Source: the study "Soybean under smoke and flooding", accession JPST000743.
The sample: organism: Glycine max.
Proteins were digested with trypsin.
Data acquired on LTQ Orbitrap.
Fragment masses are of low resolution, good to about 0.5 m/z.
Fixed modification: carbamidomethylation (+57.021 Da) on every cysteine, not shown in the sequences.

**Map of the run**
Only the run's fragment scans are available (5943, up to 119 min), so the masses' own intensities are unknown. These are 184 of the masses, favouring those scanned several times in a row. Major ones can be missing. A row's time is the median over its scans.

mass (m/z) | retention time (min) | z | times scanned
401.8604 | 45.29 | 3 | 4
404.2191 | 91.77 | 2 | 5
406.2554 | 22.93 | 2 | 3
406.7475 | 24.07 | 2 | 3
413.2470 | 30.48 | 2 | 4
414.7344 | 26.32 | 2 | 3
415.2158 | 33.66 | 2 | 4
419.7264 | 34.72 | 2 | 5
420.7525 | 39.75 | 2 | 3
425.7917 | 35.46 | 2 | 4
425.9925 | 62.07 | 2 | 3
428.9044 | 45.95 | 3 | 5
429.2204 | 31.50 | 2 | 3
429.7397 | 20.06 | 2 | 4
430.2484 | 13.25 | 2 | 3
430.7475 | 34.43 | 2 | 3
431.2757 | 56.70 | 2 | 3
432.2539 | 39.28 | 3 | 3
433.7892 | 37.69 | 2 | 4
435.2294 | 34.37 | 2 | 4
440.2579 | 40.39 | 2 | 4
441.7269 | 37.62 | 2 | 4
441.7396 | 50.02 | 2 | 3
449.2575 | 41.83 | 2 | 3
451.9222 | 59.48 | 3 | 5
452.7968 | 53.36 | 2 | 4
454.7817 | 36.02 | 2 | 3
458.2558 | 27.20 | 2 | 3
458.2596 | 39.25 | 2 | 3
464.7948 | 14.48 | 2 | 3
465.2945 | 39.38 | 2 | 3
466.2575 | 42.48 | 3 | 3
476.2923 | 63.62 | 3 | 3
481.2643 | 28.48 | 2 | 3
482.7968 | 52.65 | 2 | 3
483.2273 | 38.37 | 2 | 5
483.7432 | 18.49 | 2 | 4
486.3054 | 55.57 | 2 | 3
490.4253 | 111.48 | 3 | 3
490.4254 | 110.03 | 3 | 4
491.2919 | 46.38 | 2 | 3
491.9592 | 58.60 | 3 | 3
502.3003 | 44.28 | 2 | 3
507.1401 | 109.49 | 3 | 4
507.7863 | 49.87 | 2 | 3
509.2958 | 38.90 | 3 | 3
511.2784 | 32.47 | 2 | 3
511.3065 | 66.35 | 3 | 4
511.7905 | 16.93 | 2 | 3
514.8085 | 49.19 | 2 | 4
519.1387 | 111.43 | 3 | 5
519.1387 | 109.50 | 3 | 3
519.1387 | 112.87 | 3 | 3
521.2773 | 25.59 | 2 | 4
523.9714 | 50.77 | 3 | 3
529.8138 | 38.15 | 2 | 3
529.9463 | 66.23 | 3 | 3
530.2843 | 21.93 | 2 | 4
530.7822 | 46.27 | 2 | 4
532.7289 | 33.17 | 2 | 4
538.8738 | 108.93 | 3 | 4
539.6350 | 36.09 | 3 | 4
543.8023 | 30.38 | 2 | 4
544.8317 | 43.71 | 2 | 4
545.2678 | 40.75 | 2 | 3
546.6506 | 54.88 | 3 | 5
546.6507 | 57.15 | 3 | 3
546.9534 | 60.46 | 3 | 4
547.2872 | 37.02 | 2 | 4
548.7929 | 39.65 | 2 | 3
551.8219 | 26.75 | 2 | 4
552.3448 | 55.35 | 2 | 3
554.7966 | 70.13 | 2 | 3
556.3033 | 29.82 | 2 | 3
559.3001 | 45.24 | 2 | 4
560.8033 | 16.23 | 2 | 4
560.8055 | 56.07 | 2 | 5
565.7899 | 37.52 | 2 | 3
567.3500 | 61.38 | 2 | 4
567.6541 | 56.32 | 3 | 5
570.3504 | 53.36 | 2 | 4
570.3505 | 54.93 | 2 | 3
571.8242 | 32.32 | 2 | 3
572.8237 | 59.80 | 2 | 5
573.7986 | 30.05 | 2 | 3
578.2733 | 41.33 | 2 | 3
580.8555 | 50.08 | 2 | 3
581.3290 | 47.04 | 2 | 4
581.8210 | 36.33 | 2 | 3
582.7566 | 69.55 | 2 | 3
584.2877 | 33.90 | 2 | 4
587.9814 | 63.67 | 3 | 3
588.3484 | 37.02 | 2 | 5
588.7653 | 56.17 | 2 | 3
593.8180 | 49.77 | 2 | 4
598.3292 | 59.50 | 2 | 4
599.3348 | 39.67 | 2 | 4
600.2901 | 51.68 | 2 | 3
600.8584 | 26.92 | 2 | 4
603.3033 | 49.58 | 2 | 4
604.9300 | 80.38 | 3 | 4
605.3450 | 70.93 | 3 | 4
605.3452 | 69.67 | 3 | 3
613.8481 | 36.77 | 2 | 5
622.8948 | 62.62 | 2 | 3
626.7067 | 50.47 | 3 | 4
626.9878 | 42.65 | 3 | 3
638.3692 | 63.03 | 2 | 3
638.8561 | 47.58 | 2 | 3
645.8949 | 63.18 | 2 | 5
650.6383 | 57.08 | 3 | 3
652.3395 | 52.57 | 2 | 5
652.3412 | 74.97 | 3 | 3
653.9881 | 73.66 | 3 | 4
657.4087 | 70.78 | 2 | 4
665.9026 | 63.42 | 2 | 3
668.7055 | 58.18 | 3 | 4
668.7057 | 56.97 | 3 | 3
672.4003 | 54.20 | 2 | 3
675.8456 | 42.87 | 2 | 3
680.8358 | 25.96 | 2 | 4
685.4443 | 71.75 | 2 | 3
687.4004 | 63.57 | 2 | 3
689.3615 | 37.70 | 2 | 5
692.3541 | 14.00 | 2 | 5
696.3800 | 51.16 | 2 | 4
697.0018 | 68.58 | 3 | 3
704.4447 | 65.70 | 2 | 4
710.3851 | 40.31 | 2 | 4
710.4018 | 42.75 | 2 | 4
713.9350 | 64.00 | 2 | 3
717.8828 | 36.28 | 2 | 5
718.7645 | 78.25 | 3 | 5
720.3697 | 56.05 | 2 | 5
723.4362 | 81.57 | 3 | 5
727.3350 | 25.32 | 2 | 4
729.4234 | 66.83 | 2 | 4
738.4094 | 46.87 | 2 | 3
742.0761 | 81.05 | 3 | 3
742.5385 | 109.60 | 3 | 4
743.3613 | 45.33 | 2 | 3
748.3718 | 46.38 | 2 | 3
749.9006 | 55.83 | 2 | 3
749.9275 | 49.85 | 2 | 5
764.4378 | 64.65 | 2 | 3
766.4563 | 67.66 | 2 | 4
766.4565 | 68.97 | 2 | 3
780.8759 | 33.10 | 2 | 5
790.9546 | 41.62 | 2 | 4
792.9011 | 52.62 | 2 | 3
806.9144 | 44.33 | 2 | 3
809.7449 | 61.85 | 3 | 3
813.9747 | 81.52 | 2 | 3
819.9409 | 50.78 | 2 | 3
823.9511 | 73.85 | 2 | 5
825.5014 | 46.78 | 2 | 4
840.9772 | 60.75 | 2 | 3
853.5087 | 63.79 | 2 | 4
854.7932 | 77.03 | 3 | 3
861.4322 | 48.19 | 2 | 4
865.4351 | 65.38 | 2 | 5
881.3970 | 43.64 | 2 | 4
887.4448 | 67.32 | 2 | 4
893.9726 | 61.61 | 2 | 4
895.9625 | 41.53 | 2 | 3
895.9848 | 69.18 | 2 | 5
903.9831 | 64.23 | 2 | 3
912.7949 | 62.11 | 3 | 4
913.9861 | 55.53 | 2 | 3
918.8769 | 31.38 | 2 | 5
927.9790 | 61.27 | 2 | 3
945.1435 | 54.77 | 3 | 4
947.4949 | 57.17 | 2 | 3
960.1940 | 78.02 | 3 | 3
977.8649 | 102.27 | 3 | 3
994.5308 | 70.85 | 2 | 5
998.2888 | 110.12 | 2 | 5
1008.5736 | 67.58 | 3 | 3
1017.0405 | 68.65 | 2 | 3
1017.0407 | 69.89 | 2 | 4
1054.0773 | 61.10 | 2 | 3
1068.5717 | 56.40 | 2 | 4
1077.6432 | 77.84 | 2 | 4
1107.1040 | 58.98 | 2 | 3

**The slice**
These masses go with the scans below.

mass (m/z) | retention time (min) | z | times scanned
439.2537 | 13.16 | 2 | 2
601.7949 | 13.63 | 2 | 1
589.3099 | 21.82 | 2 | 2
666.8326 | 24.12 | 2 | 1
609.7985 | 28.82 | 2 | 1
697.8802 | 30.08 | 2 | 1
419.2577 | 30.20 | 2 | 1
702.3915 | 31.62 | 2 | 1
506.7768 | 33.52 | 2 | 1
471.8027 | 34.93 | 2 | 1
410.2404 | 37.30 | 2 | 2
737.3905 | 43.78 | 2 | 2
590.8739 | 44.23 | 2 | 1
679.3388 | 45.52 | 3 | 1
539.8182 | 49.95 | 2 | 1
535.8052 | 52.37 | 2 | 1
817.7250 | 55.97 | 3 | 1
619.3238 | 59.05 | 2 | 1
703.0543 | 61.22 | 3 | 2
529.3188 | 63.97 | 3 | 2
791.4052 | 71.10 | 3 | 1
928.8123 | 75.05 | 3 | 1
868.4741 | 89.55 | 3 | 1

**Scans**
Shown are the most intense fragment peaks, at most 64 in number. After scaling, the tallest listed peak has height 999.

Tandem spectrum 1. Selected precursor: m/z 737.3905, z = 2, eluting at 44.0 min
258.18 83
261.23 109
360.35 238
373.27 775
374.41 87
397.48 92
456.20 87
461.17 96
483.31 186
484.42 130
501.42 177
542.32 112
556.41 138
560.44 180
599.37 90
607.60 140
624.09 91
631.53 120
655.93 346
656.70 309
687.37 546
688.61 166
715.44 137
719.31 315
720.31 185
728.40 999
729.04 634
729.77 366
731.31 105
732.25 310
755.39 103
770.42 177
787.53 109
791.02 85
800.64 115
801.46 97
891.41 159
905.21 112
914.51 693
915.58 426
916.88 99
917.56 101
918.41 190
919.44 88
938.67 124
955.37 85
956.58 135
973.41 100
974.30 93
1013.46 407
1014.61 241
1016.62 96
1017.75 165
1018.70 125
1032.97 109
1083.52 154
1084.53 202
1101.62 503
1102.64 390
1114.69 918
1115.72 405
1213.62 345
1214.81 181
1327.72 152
Fragment matches:
precursor-18^2+	728.40
y9	1114.69
y3	373.27
y7	914.51
y5	687.37
b9	1101.62
y7 isotope	915.58
y8	1013.46
y9 isotope	1115.72
b9 isotope	1102.64
y11^2+	655.93
y10	1213.62
y8 isotope	1014.61
b3	360.35
b9-17	1084.53
y4-18	483.31
y10 isotope	1214.81
b5	560.44
y4	501.42
b7-17	770.42
b9-18	1083.52
b11	1327.72
y10^2+	607.60
b8-17	956.58
y6	800.64
b5-18	542.32
b2	261.23
b7	787.53
b8	973.41
b4	461.17
y3 isotope	374.41
y2-18	258.18
Candidates:
* YPVTVNLWQPEK [0.99]

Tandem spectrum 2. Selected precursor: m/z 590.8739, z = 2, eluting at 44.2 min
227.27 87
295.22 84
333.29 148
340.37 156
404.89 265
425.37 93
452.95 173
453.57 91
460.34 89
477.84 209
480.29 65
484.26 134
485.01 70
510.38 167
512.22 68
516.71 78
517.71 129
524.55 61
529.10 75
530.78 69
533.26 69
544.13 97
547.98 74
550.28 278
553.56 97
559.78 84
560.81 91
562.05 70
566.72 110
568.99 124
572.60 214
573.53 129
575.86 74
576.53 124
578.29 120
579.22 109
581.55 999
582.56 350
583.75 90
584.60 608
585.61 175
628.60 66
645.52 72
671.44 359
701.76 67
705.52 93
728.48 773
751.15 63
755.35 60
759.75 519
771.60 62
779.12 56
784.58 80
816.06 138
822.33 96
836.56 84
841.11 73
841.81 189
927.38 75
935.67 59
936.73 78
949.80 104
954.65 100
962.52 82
Fragment matches:
precursor-18^2+	581.55
y8	728.48
y7	671.44
y10^2+	477.84
b5	510.38
b3	340.37
b10	949.80
y10	954.65
a4	425.37
b2	227.27
b9	836.56
y10-18	936.73
Candidates:
* ILILGPTGAIGR [0.98]

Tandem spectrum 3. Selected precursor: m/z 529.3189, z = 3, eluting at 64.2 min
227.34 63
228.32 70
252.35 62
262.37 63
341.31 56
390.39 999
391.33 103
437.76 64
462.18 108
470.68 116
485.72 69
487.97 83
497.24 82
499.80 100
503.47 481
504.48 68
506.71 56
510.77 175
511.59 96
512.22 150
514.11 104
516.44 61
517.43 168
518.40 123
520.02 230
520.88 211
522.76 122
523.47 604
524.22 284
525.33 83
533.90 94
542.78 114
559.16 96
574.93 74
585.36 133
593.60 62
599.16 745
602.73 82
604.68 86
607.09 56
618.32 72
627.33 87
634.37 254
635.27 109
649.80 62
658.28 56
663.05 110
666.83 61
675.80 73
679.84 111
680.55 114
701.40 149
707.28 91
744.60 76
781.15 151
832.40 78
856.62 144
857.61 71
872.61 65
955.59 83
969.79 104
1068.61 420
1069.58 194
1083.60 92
Fragment matches:
y4	390.39
b11^2+	599.16
precursor-18^3+	523.47
y5	503.47
b10^2+	542.78
b13^2+	663.05
y4 isotope	391.33
b10	1083.60
b2	228.32
y5 isotope	504.48
y2	262.37
y5^2+	252.35
Candidates:
* VKPGQLYALILGASR [0.99]

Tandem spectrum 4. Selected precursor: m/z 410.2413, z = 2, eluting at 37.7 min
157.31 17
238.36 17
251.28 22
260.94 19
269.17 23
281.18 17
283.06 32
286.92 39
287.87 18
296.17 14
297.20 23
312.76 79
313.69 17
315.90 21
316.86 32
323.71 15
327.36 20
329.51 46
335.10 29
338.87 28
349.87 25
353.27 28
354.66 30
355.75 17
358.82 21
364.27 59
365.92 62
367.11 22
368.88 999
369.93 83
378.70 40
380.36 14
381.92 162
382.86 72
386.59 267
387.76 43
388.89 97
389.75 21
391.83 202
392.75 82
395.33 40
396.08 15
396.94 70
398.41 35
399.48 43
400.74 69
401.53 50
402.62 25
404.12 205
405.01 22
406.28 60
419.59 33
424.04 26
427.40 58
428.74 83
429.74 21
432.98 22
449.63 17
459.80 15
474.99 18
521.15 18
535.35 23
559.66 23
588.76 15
Fragment matches: no assignments
Candidates: unknown

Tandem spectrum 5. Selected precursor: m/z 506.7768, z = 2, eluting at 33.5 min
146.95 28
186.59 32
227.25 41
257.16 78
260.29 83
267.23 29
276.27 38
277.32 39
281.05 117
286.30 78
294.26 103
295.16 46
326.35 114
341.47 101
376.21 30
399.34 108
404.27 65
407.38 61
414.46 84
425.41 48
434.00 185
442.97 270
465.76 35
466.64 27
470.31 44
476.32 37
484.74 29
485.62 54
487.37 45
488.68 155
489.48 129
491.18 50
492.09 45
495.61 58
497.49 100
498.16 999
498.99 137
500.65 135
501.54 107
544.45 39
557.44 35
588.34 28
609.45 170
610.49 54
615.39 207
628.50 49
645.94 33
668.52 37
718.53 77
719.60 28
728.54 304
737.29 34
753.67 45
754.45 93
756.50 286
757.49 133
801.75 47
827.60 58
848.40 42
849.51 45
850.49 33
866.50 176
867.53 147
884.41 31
Fragment matches:
precursor-18^2+	498.16
y6	756.50
y7^2+	442.97
b8	866.50
y5	609.45
y6 isotope	757.49
y2	260.29
b3	257.16
b4	404.27
y3	407.38
y5 isotope	610.49
b8-17	849.51
b5-18	487.37
b8-18	848.40
a4	376.21
b6-18	588.34
Candidates:
* AGQFTTFIK [0.99]

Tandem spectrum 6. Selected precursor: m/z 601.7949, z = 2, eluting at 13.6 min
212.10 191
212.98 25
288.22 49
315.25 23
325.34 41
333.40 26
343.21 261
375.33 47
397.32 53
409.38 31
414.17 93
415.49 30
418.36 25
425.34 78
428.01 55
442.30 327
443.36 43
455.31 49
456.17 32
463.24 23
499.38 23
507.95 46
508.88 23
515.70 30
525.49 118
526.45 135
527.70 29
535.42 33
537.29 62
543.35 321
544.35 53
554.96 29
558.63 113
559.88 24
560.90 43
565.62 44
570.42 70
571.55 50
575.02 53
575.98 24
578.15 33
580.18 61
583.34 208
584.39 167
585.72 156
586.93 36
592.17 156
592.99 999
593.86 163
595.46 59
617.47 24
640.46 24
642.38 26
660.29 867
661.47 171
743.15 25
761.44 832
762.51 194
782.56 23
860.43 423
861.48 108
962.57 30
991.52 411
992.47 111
Fragment matches:
precursor-18^2+	592.99
y7	660.29
y8	761.44
y9	860.43
y10	991.52
b4	442.30
b5	543.35
b3	343.21
y8 isotope	762.51
b2	212.10
y7 isotope	661.47
y10 isotope	992.47
y9 isotope	861.48
a4	414.17
b4-17	425.34
b5 isotope	544.35
y3-17	288.22
b4 isotope	443.36
y7-18	642.38
b6	640.46
a3	315.25
Candidates:
* PNMVTPGSNSAK [0.90]

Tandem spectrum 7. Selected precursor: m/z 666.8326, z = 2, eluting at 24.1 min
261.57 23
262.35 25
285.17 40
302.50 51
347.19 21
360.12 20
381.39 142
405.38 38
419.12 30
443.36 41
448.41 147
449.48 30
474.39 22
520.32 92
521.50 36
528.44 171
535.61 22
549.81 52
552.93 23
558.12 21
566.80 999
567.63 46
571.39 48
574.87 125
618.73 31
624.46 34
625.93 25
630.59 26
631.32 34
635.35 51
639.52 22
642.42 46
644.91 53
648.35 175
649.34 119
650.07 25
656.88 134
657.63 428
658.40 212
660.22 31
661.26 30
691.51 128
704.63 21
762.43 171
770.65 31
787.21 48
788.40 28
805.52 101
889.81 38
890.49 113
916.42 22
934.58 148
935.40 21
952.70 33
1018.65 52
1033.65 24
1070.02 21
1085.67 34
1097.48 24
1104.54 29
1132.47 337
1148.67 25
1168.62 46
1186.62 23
Fragment matches:
y9^2+	566.80
precursor-18^2+	657.63
y9	1132.47
y4	528.44
y6	762.43
b8-18	934.58
y3	381.39
y5	691.51
y7	890.49
b7	805.52
y8	1018.65
b5	571.39
b10-18	1168.62
b6	642.42
b4	443.36
b6-18	624.46
b8	952.70
b10	1186.62
b8-18 isotope	935.40
Candidates:
* TVNQQAYFYAK [0.99]

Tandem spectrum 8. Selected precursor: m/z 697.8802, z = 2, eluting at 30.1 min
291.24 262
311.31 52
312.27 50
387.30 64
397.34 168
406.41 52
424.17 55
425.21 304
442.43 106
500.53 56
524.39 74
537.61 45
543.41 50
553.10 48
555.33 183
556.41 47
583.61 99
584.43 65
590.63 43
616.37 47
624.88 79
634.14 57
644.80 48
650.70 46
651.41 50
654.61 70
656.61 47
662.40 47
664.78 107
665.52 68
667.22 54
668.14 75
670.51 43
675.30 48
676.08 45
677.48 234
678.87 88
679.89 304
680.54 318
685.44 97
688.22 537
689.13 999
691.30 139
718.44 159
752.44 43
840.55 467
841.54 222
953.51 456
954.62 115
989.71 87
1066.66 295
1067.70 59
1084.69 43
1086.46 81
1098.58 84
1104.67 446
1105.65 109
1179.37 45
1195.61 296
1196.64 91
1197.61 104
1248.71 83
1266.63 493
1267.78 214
Fragment matches:
precursor-18^2+	689.13
y12	1266.63
y8	840.55
y9	953.51
b10	1104.67
b4-17	425.21
y11	1195.61
y10	1066.66
y3	291.24
y7	677.48
y8 isotope	841.54
y12 isotope	1267.78
b5	555.33
b6	718.44
y9 isotope	954.62
b10 isotope	1105.65
b4	442.43
y11 isotope	1196.64
b9	989.71
b12	1248.71
b10-18	1086.46
y10 isotope	1067.70
y12^2+	634.14
y4	406.41
b3-18	311.31
b5 isotope	556.41
Candidates:
* KAEILYSAIDGSK [0.99]

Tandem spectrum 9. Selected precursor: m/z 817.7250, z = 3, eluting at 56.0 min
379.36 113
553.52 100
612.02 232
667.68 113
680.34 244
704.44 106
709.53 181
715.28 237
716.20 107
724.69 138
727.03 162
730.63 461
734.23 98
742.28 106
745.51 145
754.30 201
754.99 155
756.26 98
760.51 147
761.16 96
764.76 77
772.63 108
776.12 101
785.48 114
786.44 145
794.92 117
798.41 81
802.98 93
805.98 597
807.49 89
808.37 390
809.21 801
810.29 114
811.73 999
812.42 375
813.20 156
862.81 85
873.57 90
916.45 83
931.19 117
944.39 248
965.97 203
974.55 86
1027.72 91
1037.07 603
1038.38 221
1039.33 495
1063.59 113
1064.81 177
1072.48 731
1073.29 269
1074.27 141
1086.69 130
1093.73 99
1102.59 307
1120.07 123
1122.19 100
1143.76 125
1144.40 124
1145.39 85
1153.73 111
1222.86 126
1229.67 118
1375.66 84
Fragment matches:
precursor-18^3+	811.73
b20^2+	1037.07
b21^2+	1102.59
b12^2+	612.02
b18^2+	965.97
y11	1229.67
y3	379.36
y14^2+	772.63
b14^2+	742.28
b21-18^2+	1093.73
b7	734.23
b17^2+	916.45
Candidates:
* NTVNSFASSTNVFNSNFVAAMTK [0.60]

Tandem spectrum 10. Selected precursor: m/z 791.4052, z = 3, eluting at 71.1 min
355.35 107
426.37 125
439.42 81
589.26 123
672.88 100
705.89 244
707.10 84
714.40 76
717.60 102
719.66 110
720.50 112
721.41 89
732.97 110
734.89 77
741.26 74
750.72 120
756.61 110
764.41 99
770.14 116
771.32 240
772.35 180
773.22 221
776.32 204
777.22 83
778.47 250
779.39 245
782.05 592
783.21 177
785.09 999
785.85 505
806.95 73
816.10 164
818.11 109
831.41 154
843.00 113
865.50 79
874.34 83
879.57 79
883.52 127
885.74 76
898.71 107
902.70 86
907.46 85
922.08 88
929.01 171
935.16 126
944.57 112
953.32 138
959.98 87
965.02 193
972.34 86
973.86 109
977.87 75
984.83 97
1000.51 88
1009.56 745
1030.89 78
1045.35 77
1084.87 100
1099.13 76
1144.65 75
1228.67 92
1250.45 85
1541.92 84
Fragment matches:
b19^2+	1009.56
b14-18^2+	705.89
b15^2+	771.32
y18^2+ or b18-18^2+	965.02
y15^2+	816.10
y7	831.41
b17-18^2+	883.52
y4	426.37
y5	589.26
y8	944.57
y14-18^2+	756.61
y3	355.35
y6	717.60
b12	1228.67
b19-18^2+	1000.51
b15	1541.92
y16^2+	865.50
b20^2+	1045.35
a7	714.40
y10	1144.65
y15-18^2+	806.95
Candidates:
* MVNVAQVTSNALSLINQYAAQH [0.99]

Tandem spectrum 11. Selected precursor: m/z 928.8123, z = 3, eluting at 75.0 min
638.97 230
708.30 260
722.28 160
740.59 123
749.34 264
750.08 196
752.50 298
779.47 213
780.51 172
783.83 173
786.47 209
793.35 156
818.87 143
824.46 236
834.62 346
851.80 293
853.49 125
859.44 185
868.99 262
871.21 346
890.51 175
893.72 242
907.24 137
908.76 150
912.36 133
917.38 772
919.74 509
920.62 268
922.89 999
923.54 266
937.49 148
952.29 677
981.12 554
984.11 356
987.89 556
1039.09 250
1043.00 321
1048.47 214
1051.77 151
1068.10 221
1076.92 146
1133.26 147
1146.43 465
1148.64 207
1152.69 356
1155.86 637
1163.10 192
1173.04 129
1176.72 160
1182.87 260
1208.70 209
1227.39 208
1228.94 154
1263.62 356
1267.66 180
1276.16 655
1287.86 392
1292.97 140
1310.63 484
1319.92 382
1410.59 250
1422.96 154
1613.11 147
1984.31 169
Fragment matches:
precursor-18^3+	922.89
b23^2+	1276.16
b21^2+	1155.86
b19^2+	981.12
b24-18^2+	1310.63
y20^2+	1146.43
b13	1287.86
b24^2+	1319.92
y10	1263.62
y17^2+	984.11
y15^2+	871.21
b15-18^2+	752.50
y12^2+	749.34
y11	1410.59
y6	824.46
y9	1148.64
y8	1051.77
y7	937.49
b16^2+	818.87
y12-18^2+	740.59
Candidates:
* SATSFPQVILTAASFDPNLWYQISK [0.90]

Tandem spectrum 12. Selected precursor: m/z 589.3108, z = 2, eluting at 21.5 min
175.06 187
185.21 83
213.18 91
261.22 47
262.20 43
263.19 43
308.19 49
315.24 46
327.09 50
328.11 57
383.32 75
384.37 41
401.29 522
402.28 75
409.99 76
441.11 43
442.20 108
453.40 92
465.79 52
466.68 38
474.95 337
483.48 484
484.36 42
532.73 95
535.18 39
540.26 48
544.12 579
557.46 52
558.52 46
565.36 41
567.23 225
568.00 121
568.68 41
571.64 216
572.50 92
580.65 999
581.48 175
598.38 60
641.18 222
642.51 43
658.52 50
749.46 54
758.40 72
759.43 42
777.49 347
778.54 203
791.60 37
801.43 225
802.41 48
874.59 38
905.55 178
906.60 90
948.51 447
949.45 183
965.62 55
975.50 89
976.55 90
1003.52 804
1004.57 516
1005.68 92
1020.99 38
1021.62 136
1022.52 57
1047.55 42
Fragment matches:
precursor-18^2+	580.65
b8	1003.52
y3	401.29
b8 isotope	1004.57
y7^2+	483.48
y7-17	948.51
b6	777.49
y6-17	801.43
b6 isotope	778.54
y1	175.06
y7-17 isotope	949.45
y8^2+	532.73
b2	213.18
a8	975.50
a2	185.21
y6^2+	409.99
y3-18	383.32
y3 isotope	402.28
y7	965.62
a6	749.46
y4	557.46
y5	658.52
y4-17	540.26
y6-17 isotope	802.41
y8-17	1047.55
b7	874.59
Candidates:
* LVFCTRPER [0.99]

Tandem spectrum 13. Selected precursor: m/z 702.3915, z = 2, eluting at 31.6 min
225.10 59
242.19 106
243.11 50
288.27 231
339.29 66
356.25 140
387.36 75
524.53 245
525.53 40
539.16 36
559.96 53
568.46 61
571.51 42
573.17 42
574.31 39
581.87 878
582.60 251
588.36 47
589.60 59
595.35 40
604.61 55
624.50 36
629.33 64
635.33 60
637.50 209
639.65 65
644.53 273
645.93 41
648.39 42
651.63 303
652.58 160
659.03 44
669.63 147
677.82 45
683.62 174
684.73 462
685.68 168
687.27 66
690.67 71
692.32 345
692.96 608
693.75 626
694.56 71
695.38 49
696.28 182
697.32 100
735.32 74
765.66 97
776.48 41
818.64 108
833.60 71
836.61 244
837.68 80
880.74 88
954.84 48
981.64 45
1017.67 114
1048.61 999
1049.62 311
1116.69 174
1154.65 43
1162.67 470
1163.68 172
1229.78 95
Fragment matches:
y9	1048.61
y10^2+	581.87
precursor-18^2+	693.75
y10	1162.67
y9 isotope	1049.62
y4	524.53
y7	836.61
y2	288.27
b10	1116.69
y10 isotope	1163.68
b3	356.25
b9	1017.67
y7-18	818.64
b2	242.19
y6	765.66
b11	1229.78
b8	880.74
y7 isotope	837.68
y3	387.36
b7-17	735.32
b3-17	339.29
b5	568.46
b2-17	225.10
y11^2+	645.93
y4 isotope	525.53
Candidates:
* IQNPDALQHVLR [0.99]

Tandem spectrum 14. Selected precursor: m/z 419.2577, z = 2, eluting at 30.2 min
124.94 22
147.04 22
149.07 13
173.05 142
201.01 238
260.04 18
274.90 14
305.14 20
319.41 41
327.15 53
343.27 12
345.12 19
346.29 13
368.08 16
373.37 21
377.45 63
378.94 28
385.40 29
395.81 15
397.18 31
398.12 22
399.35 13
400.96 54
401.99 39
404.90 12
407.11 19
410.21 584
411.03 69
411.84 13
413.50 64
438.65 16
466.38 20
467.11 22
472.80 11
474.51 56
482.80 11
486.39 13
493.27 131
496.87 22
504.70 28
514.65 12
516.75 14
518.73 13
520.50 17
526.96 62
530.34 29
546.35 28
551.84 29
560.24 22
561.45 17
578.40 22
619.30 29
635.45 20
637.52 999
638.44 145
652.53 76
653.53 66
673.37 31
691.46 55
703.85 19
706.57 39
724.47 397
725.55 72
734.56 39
Fragment matches:
y5	637.52
precursor-18^2+	410.21
y6	724.47
b2	201.01
y5 isotope	638.44
a2	173.05
y6 isotope	725.55
y4	474.51
b6	691.46
y6-18	706.57
b6-18	673.37
b5	578.40
y1	147.04
y3	373.37
Candidates:
* ISYTLIK [0.95]

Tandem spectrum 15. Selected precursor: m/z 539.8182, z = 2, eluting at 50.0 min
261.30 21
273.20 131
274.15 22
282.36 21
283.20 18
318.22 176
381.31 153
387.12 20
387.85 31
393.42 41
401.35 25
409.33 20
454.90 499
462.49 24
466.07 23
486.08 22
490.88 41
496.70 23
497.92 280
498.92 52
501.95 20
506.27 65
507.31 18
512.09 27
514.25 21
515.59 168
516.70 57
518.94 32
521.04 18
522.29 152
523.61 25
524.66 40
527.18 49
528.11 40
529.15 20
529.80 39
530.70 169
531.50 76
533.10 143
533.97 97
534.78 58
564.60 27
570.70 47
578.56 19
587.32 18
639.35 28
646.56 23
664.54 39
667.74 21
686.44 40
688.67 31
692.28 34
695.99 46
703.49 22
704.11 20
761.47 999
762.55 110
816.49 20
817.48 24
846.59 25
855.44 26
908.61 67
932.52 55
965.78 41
Fragment matches:
y7	761.47
y8^2+	454.90
b3	318.22
precursor-18^2+	530.70
y7^2+	381.31
y7 isotope	762.55
y8	908.61
y4	506.27
b9	932.52
y3	393.42
b7	686.44
y6	664.54
y4 isotope	507.31
Candidates:
* LGFPSAIFVK [0.99]

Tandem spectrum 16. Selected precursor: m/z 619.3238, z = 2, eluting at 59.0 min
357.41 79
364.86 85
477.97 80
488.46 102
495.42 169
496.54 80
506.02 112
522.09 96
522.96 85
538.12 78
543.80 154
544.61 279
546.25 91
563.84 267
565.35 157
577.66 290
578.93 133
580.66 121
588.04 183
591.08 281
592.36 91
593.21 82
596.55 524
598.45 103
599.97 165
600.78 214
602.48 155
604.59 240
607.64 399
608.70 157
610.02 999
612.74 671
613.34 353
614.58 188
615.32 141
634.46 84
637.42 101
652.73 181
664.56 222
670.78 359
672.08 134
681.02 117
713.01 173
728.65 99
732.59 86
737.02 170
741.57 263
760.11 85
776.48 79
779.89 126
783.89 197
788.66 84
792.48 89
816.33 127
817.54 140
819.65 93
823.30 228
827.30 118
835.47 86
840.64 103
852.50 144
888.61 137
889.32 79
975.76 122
Fragment matches: no assignments
Candidates: unidentified

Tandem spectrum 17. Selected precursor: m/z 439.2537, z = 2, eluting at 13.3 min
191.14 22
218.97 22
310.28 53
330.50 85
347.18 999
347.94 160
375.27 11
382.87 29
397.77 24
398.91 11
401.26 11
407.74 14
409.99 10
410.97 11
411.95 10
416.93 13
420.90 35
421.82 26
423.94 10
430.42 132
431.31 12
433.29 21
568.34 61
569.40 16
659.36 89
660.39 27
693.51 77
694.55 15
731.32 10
Fragment matches: no assignments
Candidates: none found

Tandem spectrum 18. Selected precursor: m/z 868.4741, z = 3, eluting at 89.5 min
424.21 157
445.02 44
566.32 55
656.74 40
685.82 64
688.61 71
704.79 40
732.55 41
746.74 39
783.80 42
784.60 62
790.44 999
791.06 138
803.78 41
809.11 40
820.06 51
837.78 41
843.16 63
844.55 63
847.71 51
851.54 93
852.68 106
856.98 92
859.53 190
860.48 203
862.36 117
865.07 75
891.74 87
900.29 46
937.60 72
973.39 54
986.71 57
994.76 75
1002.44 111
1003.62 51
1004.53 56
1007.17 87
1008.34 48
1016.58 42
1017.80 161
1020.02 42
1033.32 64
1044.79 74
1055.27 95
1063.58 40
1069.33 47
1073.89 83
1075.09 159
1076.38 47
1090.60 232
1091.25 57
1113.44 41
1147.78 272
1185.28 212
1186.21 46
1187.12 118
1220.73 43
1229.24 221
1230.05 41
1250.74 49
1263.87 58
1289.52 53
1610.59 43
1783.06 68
Fragment matches:
b22^2+	1147.78
b21^2+	1090.60
b23^2+	1229.24
y22^2+	1185.28
y3	424.21
b20^2+	1055.27
b17^2+	891.74
y19^2+	1044.79
y12^2+	688.61
y5	566.32
y9-18	1016.58
Candidates:
* AYPLADAQLAITILDLVQQAANYK [0.90]

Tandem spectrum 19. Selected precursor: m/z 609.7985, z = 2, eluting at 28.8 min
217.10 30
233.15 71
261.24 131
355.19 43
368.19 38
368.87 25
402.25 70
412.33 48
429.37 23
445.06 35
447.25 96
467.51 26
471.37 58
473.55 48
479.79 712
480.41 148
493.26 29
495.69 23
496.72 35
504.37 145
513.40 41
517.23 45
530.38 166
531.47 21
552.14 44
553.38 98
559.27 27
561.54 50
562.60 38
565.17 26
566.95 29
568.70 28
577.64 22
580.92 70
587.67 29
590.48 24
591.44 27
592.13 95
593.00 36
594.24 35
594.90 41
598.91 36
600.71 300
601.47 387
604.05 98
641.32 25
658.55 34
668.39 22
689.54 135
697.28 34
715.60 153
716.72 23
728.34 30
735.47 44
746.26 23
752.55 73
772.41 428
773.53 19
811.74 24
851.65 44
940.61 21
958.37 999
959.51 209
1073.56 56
Fragment matches:
y9	958.37
y9^2+	479.79
y8	772.41
precursor-18^2+	600.71
y9 isotope	959.51
y5	530.38
y7	715.60
b4	504.37
b6	689.54
b2	261.24
y10^2+	553.38
b3	447.25
a2	233.15
b5	561.54
y5-17	513.40
y6	658.55
y6-17	641.32
b3-18	429.37
y7 isotope	716.72
y5 isotope	531.47
y8 isotope	773.53
Candidates:
* IFWGGQGPNDK [0.85]
* LFWGGQGPNDK [0.10]
I/L variants: identical fragment masses.

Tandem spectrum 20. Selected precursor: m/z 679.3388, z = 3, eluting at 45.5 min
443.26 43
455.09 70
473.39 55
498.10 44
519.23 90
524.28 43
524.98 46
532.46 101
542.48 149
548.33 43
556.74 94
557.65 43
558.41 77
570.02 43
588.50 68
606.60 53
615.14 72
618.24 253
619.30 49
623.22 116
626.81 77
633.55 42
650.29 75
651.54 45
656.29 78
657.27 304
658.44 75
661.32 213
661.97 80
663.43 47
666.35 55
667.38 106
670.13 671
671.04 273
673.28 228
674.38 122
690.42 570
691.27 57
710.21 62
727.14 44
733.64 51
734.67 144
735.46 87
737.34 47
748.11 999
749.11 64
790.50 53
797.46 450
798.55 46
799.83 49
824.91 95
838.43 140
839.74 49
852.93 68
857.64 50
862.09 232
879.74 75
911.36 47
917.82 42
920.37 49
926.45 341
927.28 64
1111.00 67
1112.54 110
Fragment matches:
y12^2+	748.11
y11^2+	690.42
y13^2+	797.46
y15^2+	926.45
b6	657.27
y15^3+ or b11^2+	618.24
y14^2+	862.09
b5 or y4-18	542.48
b6 isotope	658.44
b5-18	524.28
b4	443.26
Candidates:
* LAEEVDPPYGYIEYLHK [0.90]

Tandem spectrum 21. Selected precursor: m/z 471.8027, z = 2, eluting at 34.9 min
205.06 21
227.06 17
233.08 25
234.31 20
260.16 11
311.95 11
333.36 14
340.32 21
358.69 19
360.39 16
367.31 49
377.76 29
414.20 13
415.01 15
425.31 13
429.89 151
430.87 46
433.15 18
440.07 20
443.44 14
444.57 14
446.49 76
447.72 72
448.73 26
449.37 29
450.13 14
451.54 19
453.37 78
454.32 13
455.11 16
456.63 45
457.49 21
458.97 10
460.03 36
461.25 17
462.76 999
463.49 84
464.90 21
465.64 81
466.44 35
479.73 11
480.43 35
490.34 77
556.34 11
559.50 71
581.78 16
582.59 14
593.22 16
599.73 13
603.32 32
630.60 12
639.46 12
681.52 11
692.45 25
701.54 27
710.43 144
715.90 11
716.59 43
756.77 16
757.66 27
Fragment matches:
precursor-18^2+	462.76
b4	453.37
y4	490.34
y6	716.59
y5	603.32
b3	340.32
b4 isotope	454.32
Candidates:
* LLILEVSR [0.85]

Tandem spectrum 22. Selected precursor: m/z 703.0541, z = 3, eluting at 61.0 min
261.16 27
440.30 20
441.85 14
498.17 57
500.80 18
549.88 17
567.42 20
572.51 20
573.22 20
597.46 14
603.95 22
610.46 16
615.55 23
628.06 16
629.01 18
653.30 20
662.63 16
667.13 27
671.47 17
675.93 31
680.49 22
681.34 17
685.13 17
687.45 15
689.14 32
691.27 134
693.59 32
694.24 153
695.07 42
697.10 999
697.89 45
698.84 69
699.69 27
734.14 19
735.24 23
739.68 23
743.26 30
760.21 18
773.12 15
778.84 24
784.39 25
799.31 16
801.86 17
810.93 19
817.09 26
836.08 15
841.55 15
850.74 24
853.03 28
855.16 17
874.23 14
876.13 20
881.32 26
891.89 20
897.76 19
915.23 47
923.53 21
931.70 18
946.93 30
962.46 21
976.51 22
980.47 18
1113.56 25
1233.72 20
Fragment matches:
precursor-18^3+	697.10
b12-18^2+	675.93
b2	261.16
b9	1113.56
y16^2+	850.74
Candidates:
* IFFVNDTYLPSATPAPLLK [0.90]

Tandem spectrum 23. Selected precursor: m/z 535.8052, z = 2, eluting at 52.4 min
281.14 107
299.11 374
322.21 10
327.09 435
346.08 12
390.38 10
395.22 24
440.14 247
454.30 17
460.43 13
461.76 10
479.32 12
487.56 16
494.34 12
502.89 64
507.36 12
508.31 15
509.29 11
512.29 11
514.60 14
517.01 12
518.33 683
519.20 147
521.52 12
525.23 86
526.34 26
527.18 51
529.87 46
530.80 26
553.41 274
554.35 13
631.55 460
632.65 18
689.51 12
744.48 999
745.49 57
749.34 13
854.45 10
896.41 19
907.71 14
Fragment matches:
y6	744.48
y4	518.33
y5	631.55
b2	327.09
a2	299.11
b4	553.41
b3	440.14
y4 isotope	519.20
a4	525.23
y6 isotope	745.49
y5 isotope	632.65
b4 isotope	554.35
Candidates:
* YYILPVFR [0.99]

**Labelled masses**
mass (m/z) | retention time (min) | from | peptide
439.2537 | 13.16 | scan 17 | not assigned
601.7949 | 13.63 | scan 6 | PNMVTPGSNSAK
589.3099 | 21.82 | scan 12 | LVFCTRPER
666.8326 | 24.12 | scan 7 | TVNQQAYFYAK
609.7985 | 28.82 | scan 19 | IFWGGQGPNDK
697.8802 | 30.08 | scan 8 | KAEILYSAIDGSK
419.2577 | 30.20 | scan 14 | ISYTLIK
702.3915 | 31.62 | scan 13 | IQNPDALQHVLR
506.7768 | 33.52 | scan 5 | AGQFTTFIK
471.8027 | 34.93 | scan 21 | LLILEVSR
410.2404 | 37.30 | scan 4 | not assigned
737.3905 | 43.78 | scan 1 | YPVTVNLWQPEK
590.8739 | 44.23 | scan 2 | ILILGPTGAIGR
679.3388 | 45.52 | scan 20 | LAEEVDPPYGYIEYLHK
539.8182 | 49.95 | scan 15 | LGFPSAIFVK
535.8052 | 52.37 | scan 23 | YYILPVFR
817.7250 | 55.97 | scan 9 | NTVNSFASSTNVFNSNFVAAMTK (uncertain)
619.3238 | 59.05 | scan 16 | not assigned
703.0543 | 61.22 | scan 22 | IFFVNDTYLPSATPAPLLK
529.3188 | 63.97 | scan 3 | VKPGQLYALILGASR
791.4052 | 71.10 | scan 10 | MVNVAQVTSNALSLINQYAAQH
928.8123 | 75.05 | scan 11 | SATSFPQVILTAASFDPNLWYQISK
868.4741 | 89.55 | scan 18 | AYPLADAQLAITILDLVQQAANYK